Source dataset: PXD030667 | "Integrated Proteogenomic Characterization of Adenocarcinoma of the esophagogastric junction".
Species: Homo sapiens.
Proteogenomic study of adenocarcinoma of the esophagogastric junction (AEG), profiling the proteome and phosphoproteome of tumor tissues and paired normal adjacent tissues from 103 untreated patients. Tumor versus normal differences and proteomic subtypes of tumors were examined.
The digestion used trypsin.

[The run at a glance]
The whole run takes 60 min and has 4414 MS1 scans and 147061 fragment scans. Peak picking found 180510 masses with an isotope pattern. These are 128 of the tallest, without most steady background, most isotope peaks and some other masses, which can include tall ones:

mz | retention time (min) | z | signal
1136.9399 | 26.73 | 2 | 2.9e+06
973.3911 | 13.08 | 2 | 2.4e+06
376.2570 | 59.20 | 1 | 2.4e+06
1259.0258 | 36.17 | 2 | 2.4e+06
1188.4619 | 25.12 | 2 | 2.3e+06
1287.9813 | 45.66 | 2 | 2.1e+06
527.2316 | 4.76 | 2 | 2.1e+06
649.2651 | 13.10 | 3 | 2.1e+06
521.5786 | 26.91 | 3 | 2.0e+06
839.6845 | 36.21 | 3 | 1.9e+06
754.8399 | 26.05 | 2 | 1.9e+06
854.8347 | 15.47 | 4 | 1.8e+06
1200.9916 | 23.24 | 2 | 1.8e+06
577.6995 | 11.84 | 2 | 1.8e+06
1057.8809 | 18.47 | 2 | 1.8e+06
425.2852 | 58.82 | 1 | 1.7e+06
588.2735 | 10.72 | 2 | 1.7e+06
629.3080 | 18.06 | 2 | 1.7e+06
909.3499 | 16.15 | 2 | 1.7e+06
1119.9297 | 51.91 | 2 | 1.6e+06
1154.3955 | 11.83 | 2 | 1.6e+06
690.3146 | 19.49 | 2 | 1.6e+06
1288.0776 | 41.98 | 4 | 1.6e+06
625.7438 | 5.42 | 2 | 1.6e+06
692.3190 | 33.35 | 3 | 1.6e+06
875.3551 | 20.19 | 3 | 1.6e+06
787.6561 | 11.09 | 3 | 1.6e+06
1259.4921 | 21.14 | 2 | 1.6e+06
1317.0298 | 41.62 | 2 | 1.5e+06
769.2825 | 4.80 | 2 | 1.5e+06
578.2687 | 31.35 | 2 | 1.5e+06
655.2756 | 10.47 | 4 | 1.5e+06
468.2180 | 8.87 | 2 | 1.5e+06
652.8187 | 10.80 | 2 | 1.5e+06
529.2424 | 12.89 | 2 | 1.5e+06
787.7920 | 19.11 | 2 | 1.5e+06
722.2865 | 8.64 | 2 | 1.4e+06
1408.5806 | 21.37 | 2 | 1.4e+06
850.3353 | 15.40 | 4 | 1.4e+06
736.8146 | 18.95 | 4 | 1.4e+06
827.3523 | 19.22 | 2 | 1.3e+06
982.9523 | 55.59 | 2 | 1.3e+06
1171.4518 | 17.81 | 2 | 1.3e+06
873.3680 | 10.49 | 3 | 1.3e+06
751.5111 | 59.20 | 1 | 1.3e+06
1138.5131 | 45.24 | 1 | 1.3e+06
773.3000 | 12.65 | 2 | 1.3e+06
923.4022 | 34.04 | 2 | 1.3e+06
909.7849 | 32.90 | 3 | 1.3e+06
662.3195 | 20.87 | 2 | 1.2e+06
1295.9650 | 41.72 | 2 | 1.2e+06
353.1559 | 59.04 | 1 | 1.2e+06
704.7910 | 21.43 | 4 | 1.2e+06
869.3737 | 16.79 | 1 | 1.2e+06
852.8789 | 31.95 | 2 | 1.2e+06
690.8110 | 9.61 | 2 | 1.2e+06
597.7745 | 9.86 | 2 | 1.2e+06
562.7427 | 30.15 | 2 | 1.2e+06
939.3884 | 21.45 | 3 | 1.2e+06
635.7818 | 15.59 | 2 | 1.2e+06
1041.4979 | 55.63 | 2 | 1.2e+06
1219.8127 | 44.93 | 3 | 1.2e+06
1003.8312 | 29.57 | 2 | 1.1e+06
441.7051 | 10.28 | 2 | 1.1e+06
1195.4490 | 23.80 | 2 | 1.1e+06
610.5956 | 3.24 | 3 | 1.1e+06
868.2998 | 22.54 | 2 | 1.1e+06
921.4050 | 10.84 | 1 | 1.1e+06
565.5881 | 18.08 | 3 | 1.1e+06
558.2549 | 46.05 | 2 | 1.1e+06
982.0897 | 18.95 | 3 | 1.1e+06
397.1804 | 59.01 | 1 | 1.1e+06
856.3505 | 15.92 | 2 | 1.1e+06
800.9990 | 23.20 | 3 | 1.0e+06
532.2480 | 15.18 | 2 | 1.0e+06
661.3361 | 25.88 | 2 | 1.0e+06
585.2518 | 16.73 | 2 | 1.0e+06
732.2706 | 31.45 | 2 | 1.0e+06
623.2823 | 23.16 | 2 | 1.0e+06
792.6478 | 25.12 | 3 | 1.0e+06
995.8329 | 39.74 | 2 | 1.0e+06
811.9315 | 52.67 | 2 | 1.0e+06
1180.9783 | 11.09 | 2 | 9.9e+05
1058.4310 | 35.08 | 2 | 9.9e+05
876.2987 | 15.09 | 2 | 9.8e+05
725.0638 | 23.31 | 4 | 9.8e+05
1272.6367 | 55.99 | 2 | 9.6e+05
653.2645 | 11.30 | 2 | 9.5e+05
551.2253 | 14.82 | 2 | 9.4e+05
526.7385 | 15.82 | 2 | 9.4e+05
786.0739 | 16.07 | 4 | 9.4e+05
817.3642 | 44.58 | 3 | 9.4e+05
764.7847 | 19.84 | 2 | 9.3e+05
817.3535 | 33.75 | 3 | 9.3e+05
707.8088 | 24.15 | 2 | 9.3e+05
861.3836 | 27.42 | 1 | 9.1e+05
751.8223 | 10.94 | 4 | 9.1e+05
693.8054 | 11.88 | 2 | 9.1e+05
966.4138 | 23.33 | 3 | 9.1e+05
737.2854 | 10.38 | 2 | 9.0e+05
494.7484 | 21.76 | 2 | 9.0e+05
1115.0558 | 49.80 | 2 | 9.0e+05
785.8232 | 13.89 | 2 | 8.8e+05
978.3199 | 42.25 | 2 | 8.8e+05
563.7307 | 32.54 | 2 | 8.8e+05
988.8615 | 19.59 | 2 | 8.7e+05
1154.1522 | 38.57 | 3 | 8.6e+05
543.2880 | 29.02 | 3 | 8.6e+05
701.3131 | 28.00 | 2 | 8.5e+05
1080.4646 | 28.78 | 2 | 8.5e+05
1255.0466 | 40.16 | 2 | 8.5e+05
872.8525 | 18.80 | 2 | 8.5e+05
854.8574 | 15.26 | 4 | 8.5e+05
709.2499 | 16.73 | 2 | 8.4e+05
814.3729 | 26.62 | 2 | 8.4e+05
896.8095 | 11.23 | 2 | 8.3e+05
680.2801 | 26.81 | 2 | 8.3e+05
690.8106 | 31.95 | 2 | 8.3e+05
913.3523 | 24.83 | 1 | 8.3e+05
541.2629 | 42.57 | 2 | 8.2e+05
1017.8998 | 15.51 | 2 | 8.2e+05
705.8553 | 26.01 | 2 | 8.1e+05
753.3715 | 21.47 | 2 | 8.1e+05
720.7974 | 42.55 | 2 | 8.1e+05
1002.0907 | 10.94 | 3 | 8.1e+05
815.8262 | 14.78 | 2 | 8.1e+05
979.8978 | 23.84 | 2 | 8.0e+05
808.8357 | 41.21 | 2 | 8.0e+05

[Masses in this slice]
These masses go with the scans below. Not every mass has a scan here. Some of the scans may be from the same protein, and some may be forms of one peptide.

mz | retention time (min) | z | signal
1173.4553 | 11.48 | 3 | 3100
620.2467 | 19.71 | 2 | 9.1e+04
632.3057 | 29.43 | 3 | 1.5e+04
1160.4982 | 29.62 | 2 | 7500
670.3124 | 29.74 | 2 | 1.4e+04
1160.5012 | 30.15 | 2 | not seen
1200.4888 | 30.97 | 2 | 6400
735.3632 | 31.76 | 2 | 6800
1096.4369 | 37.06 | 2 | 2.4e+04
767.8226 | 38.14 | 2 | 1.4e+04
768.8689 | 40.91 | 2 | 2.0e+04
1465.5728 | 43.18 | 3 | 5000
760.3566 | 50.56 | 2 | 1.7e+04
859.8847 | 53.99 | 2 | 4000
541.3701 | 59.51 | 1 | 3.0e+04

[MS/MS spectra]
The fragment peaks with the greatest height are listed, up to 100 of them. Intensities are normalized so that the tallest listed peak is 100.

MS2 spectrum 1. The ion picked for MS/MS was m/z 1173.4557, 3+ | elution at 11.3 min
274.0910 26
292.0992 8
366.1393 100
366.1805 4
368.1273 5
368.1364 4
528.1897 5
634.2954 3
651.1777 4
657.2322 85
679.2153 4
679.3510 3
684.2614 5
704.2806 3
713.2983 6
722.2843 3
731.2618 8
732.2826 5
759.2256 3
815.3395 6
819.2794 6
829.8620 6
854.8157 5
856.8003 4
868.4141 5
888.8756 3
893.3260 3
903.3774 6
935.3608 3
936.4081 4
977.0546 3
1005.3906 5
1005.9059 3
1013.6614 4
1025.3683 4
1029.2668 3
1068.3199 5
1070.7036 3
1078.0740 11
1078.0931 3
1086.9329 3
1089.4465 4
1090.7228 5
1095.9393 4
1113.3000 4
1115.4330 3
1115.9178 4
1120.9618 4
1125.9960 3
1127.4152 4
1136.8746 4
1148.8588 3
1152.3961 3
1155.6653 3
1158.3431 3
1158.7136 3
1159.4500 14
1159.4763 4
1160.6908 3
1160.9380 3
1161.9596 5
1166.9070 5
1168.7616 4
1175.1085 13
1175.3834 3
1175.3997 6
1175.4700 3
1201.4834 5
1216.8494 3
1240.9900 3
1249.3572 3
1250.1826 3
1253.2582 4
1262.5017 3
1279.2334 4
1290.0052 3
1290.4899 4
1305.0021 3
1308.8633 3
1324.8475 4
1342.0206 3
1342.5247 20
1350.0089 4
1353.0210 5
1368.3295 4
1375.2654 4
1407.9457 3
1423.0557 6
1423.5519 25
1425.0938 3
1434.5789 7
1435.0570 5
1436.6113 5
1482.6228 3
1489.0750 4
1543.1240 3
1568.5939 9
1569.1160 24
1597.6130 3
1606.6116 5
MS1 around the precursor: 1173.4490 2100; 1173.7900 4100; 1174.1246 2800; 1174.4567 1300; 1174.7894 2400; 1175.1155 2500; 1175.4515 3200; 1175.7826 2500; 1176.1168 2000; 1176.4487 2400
Potential peptides: not identified

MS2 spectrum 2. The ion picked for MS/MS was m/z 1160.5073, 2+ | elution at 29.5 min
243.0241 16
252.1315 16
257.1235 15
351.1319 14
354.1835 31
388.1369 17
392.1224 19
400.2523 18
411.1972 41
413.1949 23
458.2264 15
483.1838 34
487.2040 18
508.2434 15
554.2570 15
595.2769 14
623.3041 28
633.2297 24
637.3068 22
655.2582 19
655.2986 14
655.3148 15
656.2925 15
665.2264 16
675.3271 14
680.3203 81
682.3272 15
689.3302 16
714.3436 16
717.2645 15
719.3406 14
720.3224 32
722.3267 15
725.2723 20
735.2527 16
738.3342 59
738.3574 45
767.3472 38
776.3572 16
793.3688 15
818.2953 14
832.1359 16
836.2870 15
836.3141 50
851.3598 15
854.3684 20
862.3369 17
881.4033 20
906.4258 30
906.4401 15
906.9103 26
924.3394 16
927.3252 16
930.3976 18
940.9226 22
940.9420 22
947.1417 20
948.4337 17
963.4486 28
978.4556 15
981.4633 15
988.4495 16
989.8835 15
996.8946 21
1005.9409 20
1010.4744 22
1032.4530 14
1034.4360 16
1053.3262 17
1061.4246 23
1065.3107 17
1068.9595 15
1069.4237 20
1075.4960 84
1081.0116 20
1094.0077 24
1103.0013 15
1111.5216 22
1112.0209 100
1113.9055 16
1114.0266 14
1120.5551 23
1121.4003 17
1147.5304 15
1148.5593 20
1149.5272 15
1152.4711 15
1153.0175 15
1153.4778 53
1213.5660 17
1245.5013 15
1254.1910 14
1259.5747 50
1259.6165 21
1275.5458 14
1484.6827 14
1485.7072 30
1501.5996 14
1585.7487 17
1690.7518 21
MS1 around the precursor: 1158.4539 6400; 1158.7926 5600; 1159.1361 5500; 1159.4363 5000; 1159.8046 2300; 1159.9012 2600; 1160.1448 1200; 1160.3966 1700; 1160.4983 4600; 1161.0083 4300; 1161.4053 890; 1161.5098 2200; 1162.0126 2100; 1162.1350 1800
Potential peptides:
  GQAAT(+79.97)PETPQPSPPGGSGSEPYK (99%)
Labelled peaks:
y11: 1075.4960
y6: 680.3203
b8-H3PO4: 738.3342
b8: 836.3141
y13: 1259.5747
b5-H3PO4: 411.1972
y7: 767.3472
y18^2: 906.4258
y5: 623.3041
b10-H3PO4: 963.4486
b10: 1061.4246
prec-H3PO4^2: 1111.5216
y9: 881.4033
y16: 1585.7487
internal-PPG: 252.1315
b7: 735.2527
y16^2: 793.3688
b3: 257.1235
b12: 1245.5013
y10: 978.4556
b12-H3PO4: 1147.5304
b7-H2O: 717.2645
b6-H3PO4: 508.2434
b8-H2O: 818.2953
y20^2: 1032.4530
y15: 1484.6827

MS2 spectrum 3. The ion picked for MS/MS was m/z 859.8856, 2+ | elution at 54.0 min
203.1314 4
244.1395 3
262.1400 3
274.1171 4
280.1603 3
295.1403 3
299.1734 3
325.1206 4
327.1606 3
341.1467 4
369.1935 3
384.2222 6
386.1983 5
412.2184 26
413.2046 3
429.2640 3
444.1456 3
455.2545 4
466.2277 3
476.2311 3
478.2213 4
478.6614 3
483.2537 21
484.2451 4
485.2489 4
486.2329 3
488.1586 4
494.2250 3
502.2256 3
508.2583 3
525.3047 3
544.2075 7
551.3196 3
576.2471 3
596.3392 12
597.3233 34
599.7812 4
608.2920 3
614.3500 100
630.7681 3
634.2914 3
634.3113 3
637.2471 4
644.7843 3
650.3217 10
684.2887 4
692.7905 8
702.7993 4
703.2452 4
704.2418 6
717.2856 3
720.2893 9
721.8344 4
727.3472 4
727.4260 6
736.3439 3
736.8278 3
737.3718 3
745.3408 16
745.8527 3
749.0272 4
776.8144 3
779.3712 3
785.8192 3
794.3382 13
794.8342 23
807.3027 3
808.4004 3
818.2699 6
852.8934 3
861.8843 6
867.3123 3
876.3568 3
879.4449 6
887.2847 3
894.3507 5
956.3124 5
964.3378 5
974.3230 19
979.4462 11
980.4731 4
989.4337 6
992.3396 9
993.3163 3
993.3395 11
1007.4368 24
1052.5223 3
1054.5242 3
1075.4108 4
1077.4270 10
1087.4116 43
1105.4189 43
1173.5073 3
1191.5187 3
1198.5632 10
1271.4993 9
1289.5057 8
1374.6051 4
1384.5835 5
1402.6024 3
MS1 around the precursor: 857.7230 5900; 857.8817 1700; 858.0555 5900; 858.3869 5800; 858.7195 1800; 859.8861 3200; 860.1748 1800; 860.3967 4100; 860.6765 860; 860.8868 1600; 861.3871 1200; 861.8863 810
Potential peptides:
  RSS(+79.97)YEDSSLPSINAL (90%)
  RS(+79.97)SYEDSSLPSINAL (10%)
These differ only in where the modification sits.
Labelled peaks, taking the likeliest candidate:
y6: 614.3500
b9-H2O: 1087.4116
b9: 1105.4189
y6-NH3: 597.3233
internal-PSIN: 412.2184
b9-H3PO4: 1007.4368
b14^2 isotope: 794.8342
internal-PSINA: 483.2537
b8-H2O: 974.3230
b14^2: 794.3382
y6-H2O: 596.3392
a9: 1077.4270
b11-H2O: 1271.4993
b6-H3PO4: 720.2893
b8: 992.3396
b12-H2O^2: 692.7905
b11: 1289.5057
b9-H2O^2: 544.2075
b6: 818.2699
a8: 964.3378
b12-H2O: 1384.5835
b8-H3PO4: 894.3507
b5: 703.2452
b8-NH3^2: 488.1586
b7-H2O: 887.2847
b12: 1402.6024
b7-H2O^2: 444.1456
b2: 244.1395
b14-NH3^2: 785.8192
b11-H3PO4: 1191.5187
y3-H2O: 299.1734

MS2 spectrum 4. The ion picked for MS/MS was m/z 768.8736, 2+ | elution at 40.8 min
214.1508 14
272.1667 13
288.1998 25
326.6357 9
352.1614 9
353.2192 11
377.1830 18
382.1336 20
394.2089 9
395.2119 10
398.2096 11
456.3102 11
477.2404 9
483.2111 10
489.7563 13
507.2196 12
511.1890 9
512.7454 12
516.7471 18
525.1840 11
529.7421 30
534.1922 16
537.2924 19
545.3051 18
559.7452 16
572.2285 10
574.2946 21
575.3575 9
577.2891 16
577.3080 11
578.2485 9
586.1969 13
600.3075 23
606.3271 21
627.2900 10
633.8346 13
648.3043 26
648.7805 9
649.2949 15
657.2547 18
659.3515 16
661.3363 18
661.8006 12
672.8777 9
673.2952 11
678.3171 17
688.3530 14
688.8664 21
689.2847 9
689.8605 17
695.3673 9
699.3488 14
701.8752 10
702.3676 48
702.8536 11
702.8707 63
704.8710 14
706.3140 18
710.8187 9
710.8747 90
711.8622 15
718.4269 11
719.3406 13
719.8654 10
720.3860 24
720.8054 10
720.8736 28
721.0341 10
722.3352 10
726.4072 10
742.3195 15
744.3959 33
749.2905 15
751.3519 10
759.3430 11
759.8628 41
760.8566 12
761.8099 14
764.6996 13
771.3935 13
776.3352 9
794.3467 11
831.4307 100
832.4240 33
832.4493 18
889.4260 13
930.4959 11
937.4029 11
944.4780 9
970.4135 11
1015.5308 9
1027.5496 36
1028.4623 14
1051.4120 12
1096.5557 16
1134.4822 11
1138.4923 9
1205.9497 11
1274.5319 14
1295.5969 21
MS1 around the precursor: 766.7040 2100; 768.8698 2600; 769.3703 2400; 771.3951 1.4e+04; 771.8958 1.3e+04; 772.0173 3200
Potential peptides:
  QITS(+79.97)PVSGINGDIR (95%)
Labelled peaks:
y8: 831.4307
prec-H2O^2: 759.8628
y10: 1027.5496
y7: 744.3959
y12^2: 648.3043
y2: 288.1998
y5: 574.2946
y12: 1295.5969
internal-ITS(+79.97): 382.1336
b6: 706.3140
a6: 678.3171
a2: 214.1508
y9: 930.4959
b7-H3PO4: 695.3673
b6-NH3: 689.2847

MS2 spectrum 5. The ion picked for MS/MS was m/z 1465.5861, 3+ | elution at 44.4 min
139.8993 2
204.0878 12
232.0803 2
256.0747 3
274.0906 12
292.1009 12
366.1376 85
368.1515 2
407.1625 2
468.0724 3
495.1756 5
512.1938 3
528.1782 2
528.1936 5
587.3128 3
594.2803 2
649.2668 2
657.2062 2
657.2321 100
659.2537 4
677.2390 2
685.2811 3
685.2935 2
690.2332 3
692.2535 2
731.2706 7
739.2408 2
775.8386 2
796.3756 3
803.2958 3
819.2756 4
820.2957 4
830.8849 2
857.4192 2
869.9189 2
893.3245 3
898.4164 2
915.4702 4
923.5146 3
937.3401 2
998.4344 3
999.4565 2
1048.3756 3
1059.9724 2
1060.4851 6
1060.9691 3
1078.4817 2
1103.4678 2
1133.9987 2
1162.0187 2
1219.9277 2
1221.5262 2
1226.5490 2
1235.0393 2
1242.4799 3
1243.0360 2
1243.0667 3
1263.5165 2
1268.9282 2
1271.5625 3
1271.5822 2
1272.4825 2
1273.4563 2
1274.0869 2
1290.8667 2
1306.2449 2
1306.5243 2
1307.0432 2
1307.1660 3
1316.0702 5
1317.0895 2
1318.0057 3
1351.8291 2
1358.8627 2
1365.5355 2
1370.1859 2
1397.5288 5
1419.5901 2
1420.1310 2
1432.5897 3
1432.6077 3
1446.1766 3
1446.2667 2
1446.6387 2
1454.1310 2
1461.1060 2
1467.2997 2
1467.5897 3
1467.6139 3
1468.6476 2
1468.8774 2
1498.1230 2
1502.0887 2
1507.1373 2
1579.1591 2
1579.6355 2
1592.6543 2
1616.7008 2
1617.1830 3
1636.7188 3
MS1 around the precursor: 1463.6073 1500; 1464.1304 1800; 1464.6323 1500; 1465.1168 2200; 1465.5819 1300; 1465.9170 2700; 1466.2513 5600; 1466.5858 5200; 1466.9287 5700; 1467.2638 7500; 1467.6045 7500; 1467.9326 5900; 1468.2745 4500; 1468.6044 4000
Potential peptides: no confident match

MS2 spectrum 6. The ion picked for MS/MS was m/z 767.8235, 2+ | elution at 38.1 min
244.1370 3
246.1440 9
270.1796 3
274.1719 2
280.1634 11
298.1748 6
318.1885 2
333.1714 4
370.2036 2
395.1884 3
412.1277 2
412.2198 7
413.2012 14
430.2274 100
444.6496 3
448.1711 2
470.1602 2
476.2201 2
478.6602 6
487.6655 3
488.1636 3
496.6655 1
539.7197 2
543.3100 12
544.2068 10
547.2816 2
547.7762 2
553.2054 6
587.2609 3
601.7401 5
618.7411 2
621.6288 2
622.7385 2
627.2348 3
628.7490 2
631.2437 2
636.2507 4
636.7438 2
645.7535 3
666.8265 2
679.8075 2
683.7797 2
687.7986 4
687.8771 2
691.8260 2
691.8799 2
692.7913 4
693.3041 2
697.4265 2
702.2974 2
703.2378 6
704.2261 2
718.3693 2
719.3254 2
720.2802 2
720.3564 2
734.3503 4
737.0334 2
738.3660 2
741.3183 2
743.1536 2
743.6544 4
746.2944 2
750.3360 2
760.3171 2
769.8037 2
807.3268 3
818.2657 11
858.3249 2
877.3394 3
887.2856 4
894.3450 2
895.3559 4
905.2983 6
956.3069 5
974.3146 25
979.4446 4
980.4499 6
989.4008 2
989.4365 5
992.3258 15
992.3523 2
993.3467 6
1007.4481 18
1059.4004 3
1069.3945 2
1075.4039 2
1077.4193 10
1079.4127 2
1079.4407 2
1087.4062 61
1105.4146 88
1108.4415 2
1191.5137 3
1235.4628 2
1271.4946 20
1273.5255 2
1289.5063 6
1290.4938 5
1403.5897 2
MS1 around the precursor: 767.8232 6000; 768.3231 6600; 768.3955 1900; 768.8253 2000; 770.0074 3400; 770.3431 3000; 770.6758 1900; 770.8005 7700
Compared with scan 3, the neutral mass is about 184.12 Da lighter. Shared peaks include that scan's b2, b5, b6, b8, b9 and b11. Moved by the same mass: scan 3's y6 to 430.2274 (y4 here).
Potential peptides:
  RSS(+79.97)YEDSSLPSIN (85%)
  RS(+79.97)SYEDSSLPSIN (15%)
These differ only in where the modification sits.
Labelled peaks, taking the likeliest candidate:
y4: 430.2274
b9: 1105.4146
b9-H2O: 1087.4062
b8-H2O: 974.3146
b11-H2O: 1271.4946
b9-H3PO4: 1007.4481
b8: 992.3258
y4-NH3: 413.2012
y5: 543.3100
internal-SLP-H2O: 280.1634
b6: 818.2657
a9: 1077.4193
b9-H2O^2: 544.2068
y2: 246.1440
y4-H2O: 412.2198
b9^2: 553.2054
b11: 1289.5063
internal-SLP: 298.1748
b7: 905.2983
b5: 703.2378
b10^2: 601.7401
y3: 333.1714
b11-H2O^2: 636.2507
b12-H2O^2: 692.7913
b7-H2O: 887.2856
b8-NH3^2: 488.1636
b7-NH3^2: 444.6496
b7-H3PO4: 807.3268
b8-H2O^2: 487.6655
b2: 244.1370
b11-H3PO4: 1191.5137
b11-NH3^2: 636.7438
b8-H3PO4: 894.3450
b4-H3PO4: 476.2201
b6-H3PO4: 720.2802
b8^2: 496.6655

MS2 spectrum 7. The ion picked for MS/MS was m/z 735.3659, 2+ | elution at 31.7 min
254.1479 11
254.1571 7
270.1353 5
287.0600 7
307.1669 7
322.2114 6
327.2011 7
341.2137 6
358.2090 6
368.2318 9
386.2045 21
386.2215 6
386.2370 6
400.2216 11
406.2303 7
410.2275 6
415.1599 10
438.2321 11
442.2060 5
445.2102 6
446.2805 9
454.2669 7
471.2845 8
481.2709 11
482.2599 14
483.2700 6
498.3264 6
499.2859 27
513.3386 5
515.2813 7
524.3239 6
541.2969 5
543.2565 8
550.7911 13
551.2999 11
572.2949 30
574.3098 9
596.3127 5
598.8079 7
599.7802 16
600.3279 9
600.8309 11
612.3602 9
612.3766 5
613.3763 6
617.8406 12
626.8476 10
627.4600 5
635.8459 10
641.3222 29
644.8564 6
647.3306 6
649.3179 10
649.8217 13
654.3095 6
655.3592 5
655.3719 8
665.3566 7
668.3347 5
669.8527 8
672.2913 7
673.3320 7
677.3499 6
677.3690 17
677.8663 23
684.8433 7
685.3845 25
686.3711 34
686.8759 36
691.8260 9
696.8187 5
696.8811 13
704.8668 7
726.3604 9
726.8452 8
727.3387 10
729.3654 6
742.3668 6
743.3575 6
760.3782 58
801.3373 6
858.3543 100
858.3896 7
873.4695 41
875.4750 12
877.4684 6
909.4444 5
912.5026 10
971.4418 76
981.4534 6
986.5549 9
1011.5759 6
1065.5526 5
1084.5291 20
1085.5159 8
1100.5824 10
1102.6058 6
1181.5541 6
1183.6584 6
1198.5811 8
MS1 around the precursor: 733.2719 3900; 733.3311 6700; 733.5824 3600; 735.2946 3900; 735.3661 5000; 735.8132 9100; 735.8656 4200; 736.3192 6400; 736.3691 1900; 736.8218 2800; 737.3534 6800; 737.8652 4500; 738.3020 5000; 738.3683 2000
Potential peptides:
  ATVNLLGEEKKST(+79.97) (80%)
  ATVNLLGEEKKS(+79.97)T (20%)
These differ only in where the modification sits.
Labelled peaks, taking the likeliest candidate:
y7: 858.3543
y8: 971.4418
y7-H3PO4: 760.3782
y8-H3PO4: 873.4695
prec-H3PO4^2 isotope: 686.8759
prec-H3PO4^2: 686.3711
b5: 499.2859
b4: 386.2045
y9: 1084.5291
y10^2: 599.7802
b5-NH3: 482.2599
y11^2 isotope: 649.8217
y10-H3PO4^2: 550.7911
b5-H2O: 481.2709
y11-H3PO4^2 isotope: 600.8309
b3-H2O: 254.1479
y11^2: 649.3179
b12-H2O^2: 626.8476
b12^2: 635.8459
y10-H3PO4: 1100.5824
y3: 415.1599
y5-H3PO4: 574.3098
prec-H2O^2: 726.3604
y9-H3PO4: 986.5549
y11-H3PO4^2: 600.3279
y10: 1198.5811
y4: 543.2565
prec-NH3^2: 726.8452
internal-VNL: 327.2011
internal-EEKK: 515.2813
y5: 672.2913
y2: 287.0600
b11: 1183.6584
internal-EKK: 386.2370
y10-NH3: 1181.5541
y6: 801.3373
a4: 358.2090
b6: 612.3766

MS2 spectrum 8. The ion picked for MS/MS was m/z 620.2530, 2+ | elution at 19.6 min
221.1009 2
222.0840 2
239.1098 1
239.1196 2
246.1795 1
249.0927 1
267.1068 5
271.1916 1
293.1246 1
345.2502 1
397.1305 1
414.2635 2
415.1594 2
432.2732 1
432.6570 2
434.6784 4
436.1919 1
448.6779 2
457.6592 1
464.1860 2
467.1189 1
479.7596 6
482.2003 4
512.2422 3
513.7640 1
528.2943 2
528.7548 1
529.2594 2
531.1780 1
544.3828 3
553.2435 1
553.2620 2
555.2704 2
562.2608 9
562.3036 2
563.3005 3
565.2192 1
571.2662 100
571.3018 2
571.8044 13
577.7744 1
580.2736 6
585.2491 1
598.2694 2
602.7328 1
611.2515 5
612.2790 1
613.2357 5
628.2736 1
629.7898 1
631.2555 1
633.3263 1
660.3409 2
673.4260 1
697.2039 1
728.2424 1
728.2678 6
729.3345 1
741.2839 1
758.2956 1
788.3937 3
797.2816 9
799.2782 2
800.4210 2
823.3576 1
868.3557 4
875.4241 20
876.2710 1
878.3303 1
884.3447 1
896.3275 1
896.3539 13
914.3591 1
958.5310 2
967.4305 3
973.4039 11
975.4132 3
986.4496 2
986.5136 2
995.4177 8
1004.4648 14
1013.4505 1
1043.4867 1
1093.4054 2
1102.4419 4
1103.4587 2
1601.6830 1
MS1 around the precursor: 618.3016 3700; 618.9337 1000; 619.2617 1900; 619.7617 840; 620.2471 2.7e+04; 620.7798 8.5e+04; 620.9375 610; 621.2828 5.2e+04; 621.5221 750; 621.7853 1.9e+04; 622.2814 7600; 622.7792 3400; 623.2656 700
Potential peptides:
  HESQMDS(+79.97)VVK (99%)
Labelled peaks:
prec-H3PO4^2: 571.2662
y8-H3PO4: 875.4241
y9-H3PO4: 1004.4648
b8-H3PO4: 896.3539
y8: 973.4039
b7-H3PO4: 797.2816
b9-H3PO4: 995.4177
b6: 728.2678
b5: 613.2357
b2: 267.1068
prec-H2O^2: 611.2515
y7-H2O: 868.3557
b4: 482.2003
y9: 1102.4419
y7-H2O^2: 434.6784
y7-H3PO4: 788.3937
y4: 512.2422
b8-H3PO4^2: 448.6779
b4-H2O: 464.1860
y6-H3PO4: 660.3409
b9: 1093.4054
y4-H3PO4: 414.2635
y6-NH3: 741.2839
y3: 345.2502
y2: 246.1795
a2: 239.1098

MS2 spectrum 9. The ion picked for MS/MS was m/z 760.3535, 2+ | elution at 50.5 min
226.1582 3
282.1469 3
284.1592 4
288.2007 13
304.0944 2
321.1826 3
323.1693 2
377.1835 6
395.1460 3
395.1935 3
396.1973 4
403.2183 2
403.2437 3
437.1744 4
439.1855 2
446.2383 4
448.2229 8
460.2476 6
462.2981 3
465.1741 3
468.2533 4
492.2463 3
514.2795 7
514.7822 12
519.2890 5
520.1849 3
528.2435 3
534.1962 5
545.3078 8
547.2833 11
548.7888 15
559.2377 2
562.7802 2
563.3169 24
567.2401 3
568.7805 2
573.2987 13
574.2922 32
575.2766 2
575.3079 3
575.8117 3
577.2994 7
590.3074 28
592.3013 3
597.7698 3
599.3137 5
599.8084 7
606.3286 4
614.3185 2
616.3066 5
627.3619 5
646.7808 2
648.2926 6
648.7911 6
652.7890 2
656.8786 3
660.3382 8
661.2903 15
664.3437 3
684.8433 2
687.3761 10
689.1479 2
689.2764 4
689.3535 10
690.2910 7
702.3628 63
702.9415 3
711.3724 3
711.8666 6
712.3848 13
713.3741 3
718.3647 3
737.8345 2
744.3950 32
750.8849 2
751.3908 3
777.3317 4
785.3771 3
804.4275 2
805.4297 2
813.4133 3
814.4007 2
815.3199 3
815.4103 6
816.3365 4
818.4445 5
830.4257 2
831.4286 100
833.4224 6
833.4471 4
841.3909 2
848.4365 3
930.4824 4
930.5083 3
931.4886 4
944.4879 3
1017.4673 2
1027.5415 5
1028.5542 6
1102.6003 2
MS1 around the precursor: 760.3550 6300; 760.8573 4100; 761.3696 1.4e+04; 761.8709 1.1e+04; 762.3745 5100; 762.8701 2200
Against scan 4, the neutral mass is about 17.04 Da lighter. The peaks in common include scan 4's y2, y5, y7, y8, y9, y10 and y12^2. Shifted by that mass: scan 4's b6 to 689.2764.
Potential peptides:
  (-17.03)-QITS(+79.97)PVSGINGDIR (98%)
Labelled peaks:
y8: 831.4286
y7: 744.3950
y5: 574.2922
y11-H3PO4^2: 548.7888
a6: 661.2903
y2: 288.2007
y6: 687.3761
y10^2: 514.2795
y12^2 isotope: 648.7911
y4: 460.2476
y12^2: 648.2926
y10: 1027.5415
y12-H3PO4^2: 599.3137
internal-PVS: 284.1592
b6: 689.2764
b8-H2O: 815.3199
b5-H3PO4: 492.2463
y11^2: 597.7698
y8-H2O: 813.4133
prec-H3PO4^2: 711.3724
b9-H3PO4: 848.4365
b4-H3PO4: 395.1935
internal-TS(+79.97)PV: 465.1741
y9: 930.5083
y8-NH3: 814.4007

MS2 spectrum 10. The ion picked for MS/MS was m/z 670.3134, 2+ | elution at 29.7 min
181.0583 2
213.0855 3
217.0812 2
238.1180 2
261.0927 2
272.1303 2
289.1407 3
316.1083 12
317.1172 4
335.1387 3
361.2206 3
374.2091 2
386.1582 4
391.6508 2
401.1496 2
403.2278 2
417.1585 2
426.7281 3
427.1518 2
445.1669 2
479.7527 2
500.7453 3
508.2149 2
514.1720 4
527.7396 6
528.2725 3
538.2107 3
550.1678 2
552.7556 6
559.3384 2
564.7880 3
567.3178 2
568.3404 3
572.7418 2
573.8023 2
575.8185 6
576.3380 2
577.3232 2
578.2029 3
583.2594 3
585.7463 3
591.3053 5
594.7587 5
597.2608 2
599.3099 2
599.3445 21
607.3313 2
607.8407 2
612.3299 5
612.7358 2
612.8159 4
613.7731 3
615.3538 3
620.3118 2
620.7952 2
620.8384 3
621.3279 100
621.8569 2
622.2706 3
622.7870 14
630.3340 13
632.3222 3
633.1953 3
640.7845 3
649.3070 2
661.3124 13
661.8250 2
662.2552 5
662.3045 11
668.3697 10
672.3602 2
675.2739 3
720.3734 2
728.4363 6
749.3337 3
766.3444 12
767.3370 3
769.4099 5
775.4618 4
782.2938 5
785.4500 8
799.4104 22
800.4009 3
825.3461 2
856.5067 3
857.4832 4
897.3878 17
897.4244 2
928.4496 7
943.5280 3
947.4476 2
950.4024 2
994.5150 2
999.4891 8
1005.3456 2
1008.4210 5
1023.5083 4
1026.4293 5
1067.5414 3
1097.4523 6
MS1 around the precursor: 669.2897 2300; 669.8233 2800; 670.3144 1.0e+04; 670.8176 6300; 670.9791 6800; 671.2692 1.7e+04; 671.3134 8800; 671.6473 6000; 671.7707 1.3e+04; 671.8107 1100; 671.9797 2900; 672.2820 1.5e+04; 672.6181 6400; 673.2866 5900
Potential peptides:
  RC(+57.02)S(+79.97)AGLGALAQR (80%)
Labelled peaks:
prec-H3PO4^2: 621.3279
prec-H2O^2: 661.3124
y8: 785.4500
y7: 728.4363
b7: 782.2938
b3-H3PO4: 386.1582
y10: 1023.5083
b11^2: 583.2594
b11-H3PO4: 1067.5414
y9: 856.5067
y6: 615.3538
a2: 289.1407
y3: 374.2091
b7^2: 391.6508

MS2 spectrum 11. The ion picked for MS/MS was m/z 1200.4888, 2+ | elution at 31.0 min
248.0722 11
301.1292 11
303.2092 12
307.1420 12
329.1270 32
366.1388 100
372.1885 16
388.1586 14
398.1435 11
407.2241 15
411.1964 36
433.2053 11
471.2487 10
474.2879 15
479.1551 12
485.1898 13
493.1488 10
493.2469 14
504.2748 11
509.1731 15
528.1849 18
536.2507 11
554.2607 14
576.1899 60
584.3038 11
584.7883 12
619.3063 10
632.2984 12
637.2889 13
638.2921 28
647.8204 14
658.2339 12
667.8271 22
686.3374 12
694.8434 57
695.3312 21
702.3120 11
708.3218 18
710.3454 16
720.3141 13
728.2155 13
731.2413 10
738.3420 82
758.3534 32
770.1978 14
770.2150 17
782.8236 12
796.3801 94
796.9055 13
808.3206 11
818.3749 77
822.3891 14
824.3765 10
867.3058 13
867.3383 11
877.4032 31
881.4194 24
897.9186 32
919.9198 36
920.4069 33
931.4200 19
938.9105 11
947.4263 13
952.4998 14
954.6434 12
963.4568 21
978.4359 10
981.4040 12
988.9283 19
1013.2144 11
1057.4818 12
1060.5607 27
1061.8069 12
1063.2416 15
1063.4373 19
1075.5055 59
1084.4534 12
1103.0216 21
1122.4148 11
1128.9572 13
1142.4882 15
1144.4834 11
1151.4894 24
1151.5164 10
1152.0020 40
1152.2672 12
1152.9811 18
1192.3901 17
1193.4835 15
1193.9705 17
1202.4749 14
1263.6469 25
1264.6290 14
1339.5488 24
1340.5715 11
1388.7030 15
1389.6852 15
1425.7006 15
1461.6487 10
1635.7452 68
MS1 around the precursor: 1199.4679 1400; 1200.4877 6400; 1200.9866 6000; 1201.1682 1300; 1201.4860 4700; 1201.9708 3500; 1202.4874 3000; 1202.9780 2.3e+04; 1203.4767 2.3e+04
Relative to scan 2, this peptide measures about 79.96 Da heavier. Shared peaks include that scan's y10 and y11. Shifted by that mass: scan 2's y13 to 1339.5488.
Potential peptides:
  GQAAT(+79.97)PETPQPS(+79.97)PPGGSGSEPYK (85%)
Labelled peaks:
b8-H3PO4: 738.3420
y11: 1075.5055
b5-H3PO4: 411.1964
y13: 1339.5488
b10-H3PO4: 963.4568
y20-H2O^2: 1063.4373
y3: 407.2241
b5: 509.1731
b7-H3PO4: 637.2889
y15^2: 782.8236
y11-H2O: 1057.4818
prec-H3PO4^2: 1151.5164
y10: 978.4359
y8: 824.3765

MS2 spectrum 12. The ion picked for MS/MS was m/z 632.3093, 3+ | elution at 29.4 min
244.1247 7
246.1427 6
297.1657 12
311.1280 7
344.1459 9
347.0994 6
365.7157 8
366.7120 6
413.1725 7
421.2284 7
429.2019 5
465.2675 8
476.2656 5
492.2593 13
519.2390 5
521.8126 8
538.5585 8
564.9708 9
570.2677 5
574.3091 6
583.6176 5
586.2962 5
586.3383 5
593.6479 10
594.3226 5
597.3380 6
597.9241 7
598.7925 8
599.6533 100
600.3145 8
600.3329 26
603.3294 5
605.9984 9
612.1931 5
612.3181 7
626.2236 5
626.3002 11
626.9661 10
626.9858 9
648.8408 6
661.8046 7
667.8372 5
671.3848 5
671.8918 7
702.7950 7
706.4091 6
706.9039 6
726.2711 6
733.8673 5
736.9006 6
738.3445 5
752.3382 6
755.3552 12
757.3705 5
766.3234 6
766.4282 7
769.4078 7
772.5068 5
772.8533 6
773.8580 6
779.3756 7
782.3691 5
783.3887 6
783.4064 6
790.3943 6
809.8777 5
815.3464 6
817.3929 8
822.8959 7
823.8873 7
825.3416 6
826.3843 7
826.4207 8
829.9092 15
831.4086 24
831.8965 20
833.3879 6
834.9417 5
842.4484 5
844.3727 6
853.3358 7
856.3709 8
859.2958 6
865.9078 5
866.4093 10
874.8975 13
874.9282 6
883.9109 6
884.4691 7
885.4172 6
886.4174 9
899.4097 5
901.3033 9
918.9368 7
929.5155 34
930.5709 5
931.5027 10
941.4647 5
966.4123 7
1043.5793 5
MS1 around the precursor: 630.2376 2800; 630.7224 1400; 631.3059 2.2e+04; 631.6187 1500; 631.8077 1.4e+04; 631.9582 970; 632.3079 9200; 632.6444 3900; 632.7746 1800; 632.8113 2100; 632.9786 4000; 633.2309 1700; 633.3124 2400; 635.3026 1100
Potential peptides:
  RC(+57.02)S(+79.97)AGLGALAQRPGSVSK (99%)
Labelled peaks:
prec-H3PO4^3: 599.6533
y9: 929.5155
b16^2: 831.4086
b8-H3PO4: 755.3552
prec-H2O^3: 626.3002
b17-NH3^2: 866.4093
y10^2: 521.8126
y7^2: 365.7157
y9^2: 465.2675
b8: 853.3358
b9: 966.4123
y8-NH3^2: 421.2284
b12-H3PO4^2: 612.3181
b16-NH3^2: 822.8959
b17^2: 874.9282
y15^2: 706.4091
b15-H2O^2: 772.8533
y6: 574.3091
b14^2: 738.3445
b17-H2O^2: 865.9078
b5: 612.1931
b10^2: 519.2390

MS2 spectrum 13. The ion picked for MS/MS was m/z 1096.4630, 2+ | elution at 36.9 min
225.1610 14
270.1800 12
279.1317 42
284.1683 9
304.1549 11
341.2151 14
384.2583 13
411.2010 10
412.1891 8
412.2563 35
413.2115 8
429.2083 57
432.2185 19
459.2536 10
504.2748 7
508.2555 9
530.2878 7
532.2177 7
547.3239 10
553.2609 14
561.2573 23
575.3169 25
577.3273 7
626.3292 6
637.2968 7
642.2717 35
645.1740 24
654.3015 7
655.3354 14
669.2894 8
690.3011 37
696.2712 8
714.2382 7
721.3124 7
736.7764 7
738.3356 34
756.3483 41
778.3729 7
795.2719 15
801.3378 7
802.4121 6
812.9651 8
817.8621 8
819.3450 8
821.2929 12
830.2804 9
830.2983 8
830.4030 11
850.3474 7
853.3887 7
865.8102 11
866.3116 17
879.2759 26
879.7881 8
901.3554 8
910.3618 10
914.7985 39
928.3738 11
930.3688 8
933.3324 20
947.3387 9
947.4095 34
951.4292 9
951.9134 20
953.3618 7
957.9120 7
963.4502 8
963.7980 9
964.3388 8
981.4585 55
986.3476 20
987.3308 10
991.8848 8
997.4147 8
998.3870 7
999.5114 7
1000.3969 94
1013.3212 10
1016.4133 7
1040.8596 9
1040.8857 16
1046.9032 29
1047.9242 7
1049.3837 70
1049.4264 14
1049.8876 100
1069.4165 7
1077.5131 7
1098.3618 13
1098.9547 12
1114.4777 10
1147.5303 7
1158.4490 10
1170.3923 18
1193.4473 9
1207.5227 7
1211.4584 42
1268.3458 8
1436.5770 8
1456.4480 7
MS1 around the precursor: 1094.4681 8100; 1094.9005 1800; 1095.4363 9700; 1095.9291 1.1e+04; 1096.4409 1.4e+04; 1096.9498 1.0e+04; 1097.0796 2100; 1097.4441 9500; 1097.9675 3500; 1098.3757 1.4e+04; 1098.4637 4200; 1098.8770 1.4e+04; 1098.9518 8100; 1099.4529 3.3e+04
Potential peptides:
  GQAATPETPQPS(+79.97)PPGGSGSEPY (90%)
Labelled peaks:
b5: 429.2083
b10: 981.4585
y12: 1211.4584
y2: 279.1317
b8: 756.3483
y10: 947.4095
b8-H2O: 738.3356
internal-PETPQ: 553.2609
b5-H2O: 411.2010
y12-H2O: 1193.4473
b6-H2O: 508.2555
y7: 696.2712
b5-NH3: 412.1891
y14: 1436.5770
b10-H2O: 963.4502
y11-H3PO4: 1016.4133
y9: 850.3474
b9: 853.3887
b7-H2O: 637.2968
b12-H3PO4: 1147.5303

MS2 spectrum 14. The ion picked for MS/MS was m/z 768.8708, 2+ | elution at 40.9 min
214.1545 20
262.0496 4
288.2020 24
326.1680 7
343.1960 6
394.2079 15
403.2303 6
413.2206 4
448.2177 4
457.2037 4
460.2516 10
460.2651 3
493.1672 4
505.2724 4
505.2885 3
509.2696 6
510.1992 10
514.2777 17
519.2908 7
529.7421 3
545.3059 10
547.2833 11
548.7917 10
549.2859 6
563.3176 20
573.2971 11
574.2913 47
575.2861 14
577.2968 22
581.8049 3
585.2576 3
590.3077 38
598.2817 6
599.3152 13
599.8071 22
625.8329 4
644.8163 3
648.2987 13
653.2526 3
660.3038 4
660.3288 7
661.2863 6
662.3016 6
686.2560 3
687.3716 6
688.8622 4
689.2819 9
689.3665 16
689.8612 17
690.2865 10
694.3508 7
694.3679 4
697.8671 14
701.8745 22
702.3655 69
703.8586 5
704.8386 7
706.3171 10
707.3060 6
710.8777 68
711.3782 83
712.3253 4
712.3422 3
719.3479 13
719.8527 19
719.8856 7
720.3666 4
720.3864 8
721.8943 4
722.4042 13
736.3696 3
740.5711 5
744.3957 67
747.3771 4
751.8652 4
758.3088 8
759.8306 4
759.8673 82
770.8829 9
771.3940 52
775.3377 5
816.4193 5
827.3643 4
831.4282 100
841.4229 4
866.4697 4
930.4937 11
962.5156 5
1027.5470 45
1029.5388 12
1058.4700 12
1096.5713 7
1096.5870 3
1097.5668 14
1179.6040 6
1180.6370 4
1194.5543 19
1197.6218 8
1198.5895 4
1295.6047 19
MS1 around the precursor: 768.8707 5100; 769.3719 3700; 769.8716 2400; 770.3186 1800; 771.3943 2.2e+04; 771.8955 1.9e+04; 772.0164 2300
The same precursor as scan 4 and at about the same time. Shared peaks include scan 4's y2, y5, y7, y8, y9, y10, y12 and y12^2.
Potential peptides:
  QITS(+79.97)PVSGINGDIR (99%)
Labelled peaks:
y8: 831.4282
prec-H2O^2: 759.8673
y7: 744.3957
y5: 574.2913
y10: 1027.5470
y2: 288.2020
a2: 214.1545
y11: 1194.5543
y12: 1295.6047
y10^2: 514.2777
y12^2: 648.2987
y12-H3PO4^2: 599.3152
y9: 930.4937
b6: 706.3171
y4: 460.2516
b4: 510.1992
y11-H3PO4^2: 548.7917
b6-NH3: 689.2819
prec-H3PO4^2 isotope: 720.3864
y12-H3PO4: 1197.6218
y13^2: 704.8386
prec-H3PO4^2: 719.8856
b3-NH3: 326.1680
y11-H3PO4: 1096.5713
b3: 343.1960
y6: 687.3716
b5-H3PO4: 509.2696
y3: 403.2303
b7-H2O: 775.3377
y10-H2O^2: 505.2724
b4-NH3: 493.1672

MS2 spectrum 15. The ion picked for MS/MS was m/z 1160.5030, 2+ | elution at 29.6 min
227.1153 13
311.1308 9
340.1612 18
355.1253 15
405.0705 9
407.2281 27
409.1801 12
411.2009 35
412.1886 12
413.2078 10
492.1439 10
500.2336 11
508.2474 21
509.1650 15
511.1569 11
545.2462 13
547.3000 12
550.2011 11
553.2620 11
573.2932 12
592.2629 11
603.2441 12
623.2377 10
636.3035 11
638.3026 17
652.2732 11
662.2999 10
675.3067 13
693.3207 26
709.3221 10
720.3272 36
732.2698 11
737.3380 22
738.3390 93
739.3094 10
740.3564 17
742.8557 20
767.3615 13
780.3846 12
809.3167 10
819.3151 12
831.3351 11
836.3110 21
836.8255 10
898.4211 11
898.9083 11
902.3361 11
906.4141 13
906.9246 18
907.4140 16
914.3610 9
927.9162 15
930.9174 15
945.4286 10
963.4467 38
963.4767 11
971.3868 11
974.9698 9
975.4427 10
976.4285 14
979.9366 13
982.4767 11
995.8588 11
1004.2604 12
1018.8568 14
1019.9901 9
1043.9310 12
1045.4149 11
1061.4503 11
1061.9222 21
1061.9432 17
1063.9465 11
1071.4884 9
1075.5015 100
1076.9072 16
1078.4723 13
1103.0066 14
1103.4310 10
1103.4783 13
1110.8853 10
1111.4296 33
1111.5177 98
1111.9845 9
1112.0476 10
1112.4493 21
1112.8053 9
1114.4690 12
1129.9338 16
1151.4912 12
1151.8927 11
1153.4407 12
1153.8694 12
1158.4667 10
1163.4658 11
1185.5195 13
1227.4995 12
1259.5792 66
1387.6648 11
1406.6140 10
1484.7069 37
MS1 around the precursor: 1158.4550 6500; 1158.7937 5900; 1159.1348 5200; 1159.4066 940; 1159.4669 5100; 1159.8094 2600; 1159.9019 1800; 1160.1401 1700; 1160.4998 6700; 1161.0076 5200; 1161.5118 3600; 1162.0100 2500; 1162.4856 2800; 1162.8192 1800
Same precursor as scan 2 and at about the same time. The peaks in common include scan 2's b8, y7, y11, y13, y15 and y18^2.
Potential peptides:
  GQAAT(+79.97)PETPQPSPPGGSGSEPYK (90%)
Labelled peaks:
y11: 1075.5015
prec-H3PO4^2: 1111.5177
b8-H3PO4: 738.3390
y13: 1259.5792
b10-H3PO4: 963.4467
y15: 1484.7069
b5-H3PO4: 411.2009
y3: 407.2281
b6-H3PO4: 508.2474
b8: 836.3110
y15^2: 742.8557
internal-T(+79.97)PET: 509.1650
y18^2: 906.4141
y7: 767.3615
prec-H2O^2: 1151.4912
b12-H2O: 1227.4995
y14: 1387.6648
internal-PETPQ: 553.2620
b10: 1061.4503
b11: 1158.4667
b5-NH3: 492.1439
b4-NH3: 311.1308

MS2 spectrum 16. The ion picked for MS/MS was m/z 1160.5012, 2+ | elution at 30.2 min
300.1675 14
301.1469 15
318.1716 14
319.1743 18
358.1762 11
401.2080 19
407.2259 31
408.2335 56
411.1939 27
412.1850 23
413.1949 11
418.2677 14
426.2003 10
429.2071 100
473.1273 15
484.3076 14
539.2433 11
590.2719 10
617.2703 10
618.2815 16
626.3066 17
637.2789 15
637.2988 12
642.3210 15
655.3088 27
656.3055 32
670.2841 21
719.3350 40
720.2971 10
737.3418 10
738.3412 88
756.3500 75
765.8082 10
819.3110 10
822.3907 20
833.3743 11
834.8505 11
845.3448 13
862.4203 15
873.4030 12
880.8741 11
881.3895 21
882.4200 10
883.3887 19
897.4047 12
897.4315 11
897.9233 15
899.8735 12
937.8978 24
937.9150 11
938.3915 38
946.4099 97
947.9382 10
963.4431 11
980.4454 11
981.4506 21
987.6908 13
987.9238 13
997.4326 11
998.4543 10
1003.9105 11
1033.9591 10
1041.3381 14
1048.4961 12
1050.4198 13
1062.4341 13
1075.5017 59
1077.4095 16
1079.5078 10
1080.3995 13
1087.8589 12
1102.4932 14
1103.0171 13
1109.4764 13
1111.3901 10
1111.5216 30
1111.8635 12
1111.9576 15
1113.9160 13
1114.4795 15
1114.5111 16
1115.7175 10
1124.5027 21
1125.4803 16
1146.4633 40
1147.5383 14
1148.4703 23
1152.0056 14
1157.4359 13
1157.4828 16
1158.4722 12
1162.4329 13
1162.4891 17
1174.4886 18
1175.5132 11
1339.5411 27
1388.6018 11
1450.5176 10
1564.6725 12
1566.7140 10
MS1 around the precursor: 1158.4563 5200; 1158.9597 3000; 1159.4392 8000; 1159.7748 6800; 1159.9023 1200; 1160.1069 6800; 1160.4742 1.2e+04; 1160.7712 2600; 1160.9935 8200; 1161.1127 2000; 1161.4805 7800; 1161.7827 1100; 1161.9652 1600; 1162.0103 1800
Against scan 11, this peptide measures about 79.98 Da lighter. The peaks in common include that scan's y3, y11 and y13. Shifted by that mass: scan 11's b5 to 429.2071.
Potential peptides:
  GQAATPETPQPS(+79.97)PPGGSGSEPYK (90%)
Labelled peaks:
b5: 429.2071
y18^2: 946.4099
b8-H2O: 738.3412
b8: 756.3500
y11: 1075.5017
y18-NH3^2 isotope: 938.3915
y3: 407.2259
prec-H3PO4^2: 1111.5216
b7: 655.3088
y13: 1339.5411
b5-H2O: 411.1939
y18-NH3^2: 937.8978
b5-NH3: 412.1850
b10: 981.4506
y9: 881.3895
y13^2: 670.2841
b12-H3PO4: 1147.5383
prec-NH3^2: 1152.0056
y19-H2O^2: 987.9238
b7-H2O: 637.2988
y15: 1564.6725
b10-H2O: 963.4431
y16^2: 833.3743
y18-H3PO4^2: 897.4315
y19-H3PO4^2: 947.9382

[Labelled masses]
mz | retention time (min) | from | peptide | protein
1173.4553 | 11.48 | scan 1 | unassigned | -
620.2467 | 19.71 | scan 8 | HESQMDS(+79.97)VVK | REEP5
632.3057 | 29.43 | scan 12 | RC(+57.02)S(+79.97)AGLGALAQRPGSVSK | KCTD5
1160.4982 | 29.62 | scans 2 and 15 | GQAAT(+79.97)PETPQPSPPGGSGSEPYK | HNF4A
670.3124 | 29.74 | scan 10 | RC(+57.02)S(+79.97)AGLGALAQR (uncertain) | KCTD5, if the peptide is right
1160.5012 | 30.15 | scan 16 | GQAATPETPQPS(+79.97)PPGGSGSEPYK | HNF4A
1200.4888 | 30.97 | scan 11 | GQAAT(+79.97)PETPQPS(+79.97)PPGGSGSEPYK | HNF4A
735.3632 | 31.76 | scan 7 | ATVNLLGEEKKST(+79.97) (site uncertain) | REEP5
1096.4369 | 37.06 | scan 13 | GQAATPETPQPS(+79.97)PPGGSGSEPY | HNF4A
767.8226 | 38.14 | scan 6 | RSS(+79.97)YEDSSLPSIN (site uncertain) | HNF4A
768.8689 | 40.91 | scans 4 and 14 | QITS(+79.97)PVSGINGDIR | HNF4A
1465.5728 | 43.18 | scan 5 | unassigned | -
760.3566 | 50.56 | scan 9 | (-17.03)-QITS(+79.97)PVSGINGDIR | HNF4A
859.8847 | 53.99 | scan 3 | RSS(+79.97)YEDSSLPSINAL (site uncertain) | HNF4A
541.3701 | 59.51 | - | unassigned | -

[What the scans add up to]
- Scans 2, 3, 4, 6, 9, 11, 13, 14, 15 and 16: 5 peptides of Hepatocyte nuclear factor 4-alpha (HNF4A, P41235). These scans cover residues 141-155, 164-177 and 425-447 of its 474 residues.
- Scans 7 and 8: 2 peptides of Receptor expression-enhancing protein 5 (REEP5, Q00765). These scans cover residues 148-157 and 177-189 of its 189 residues.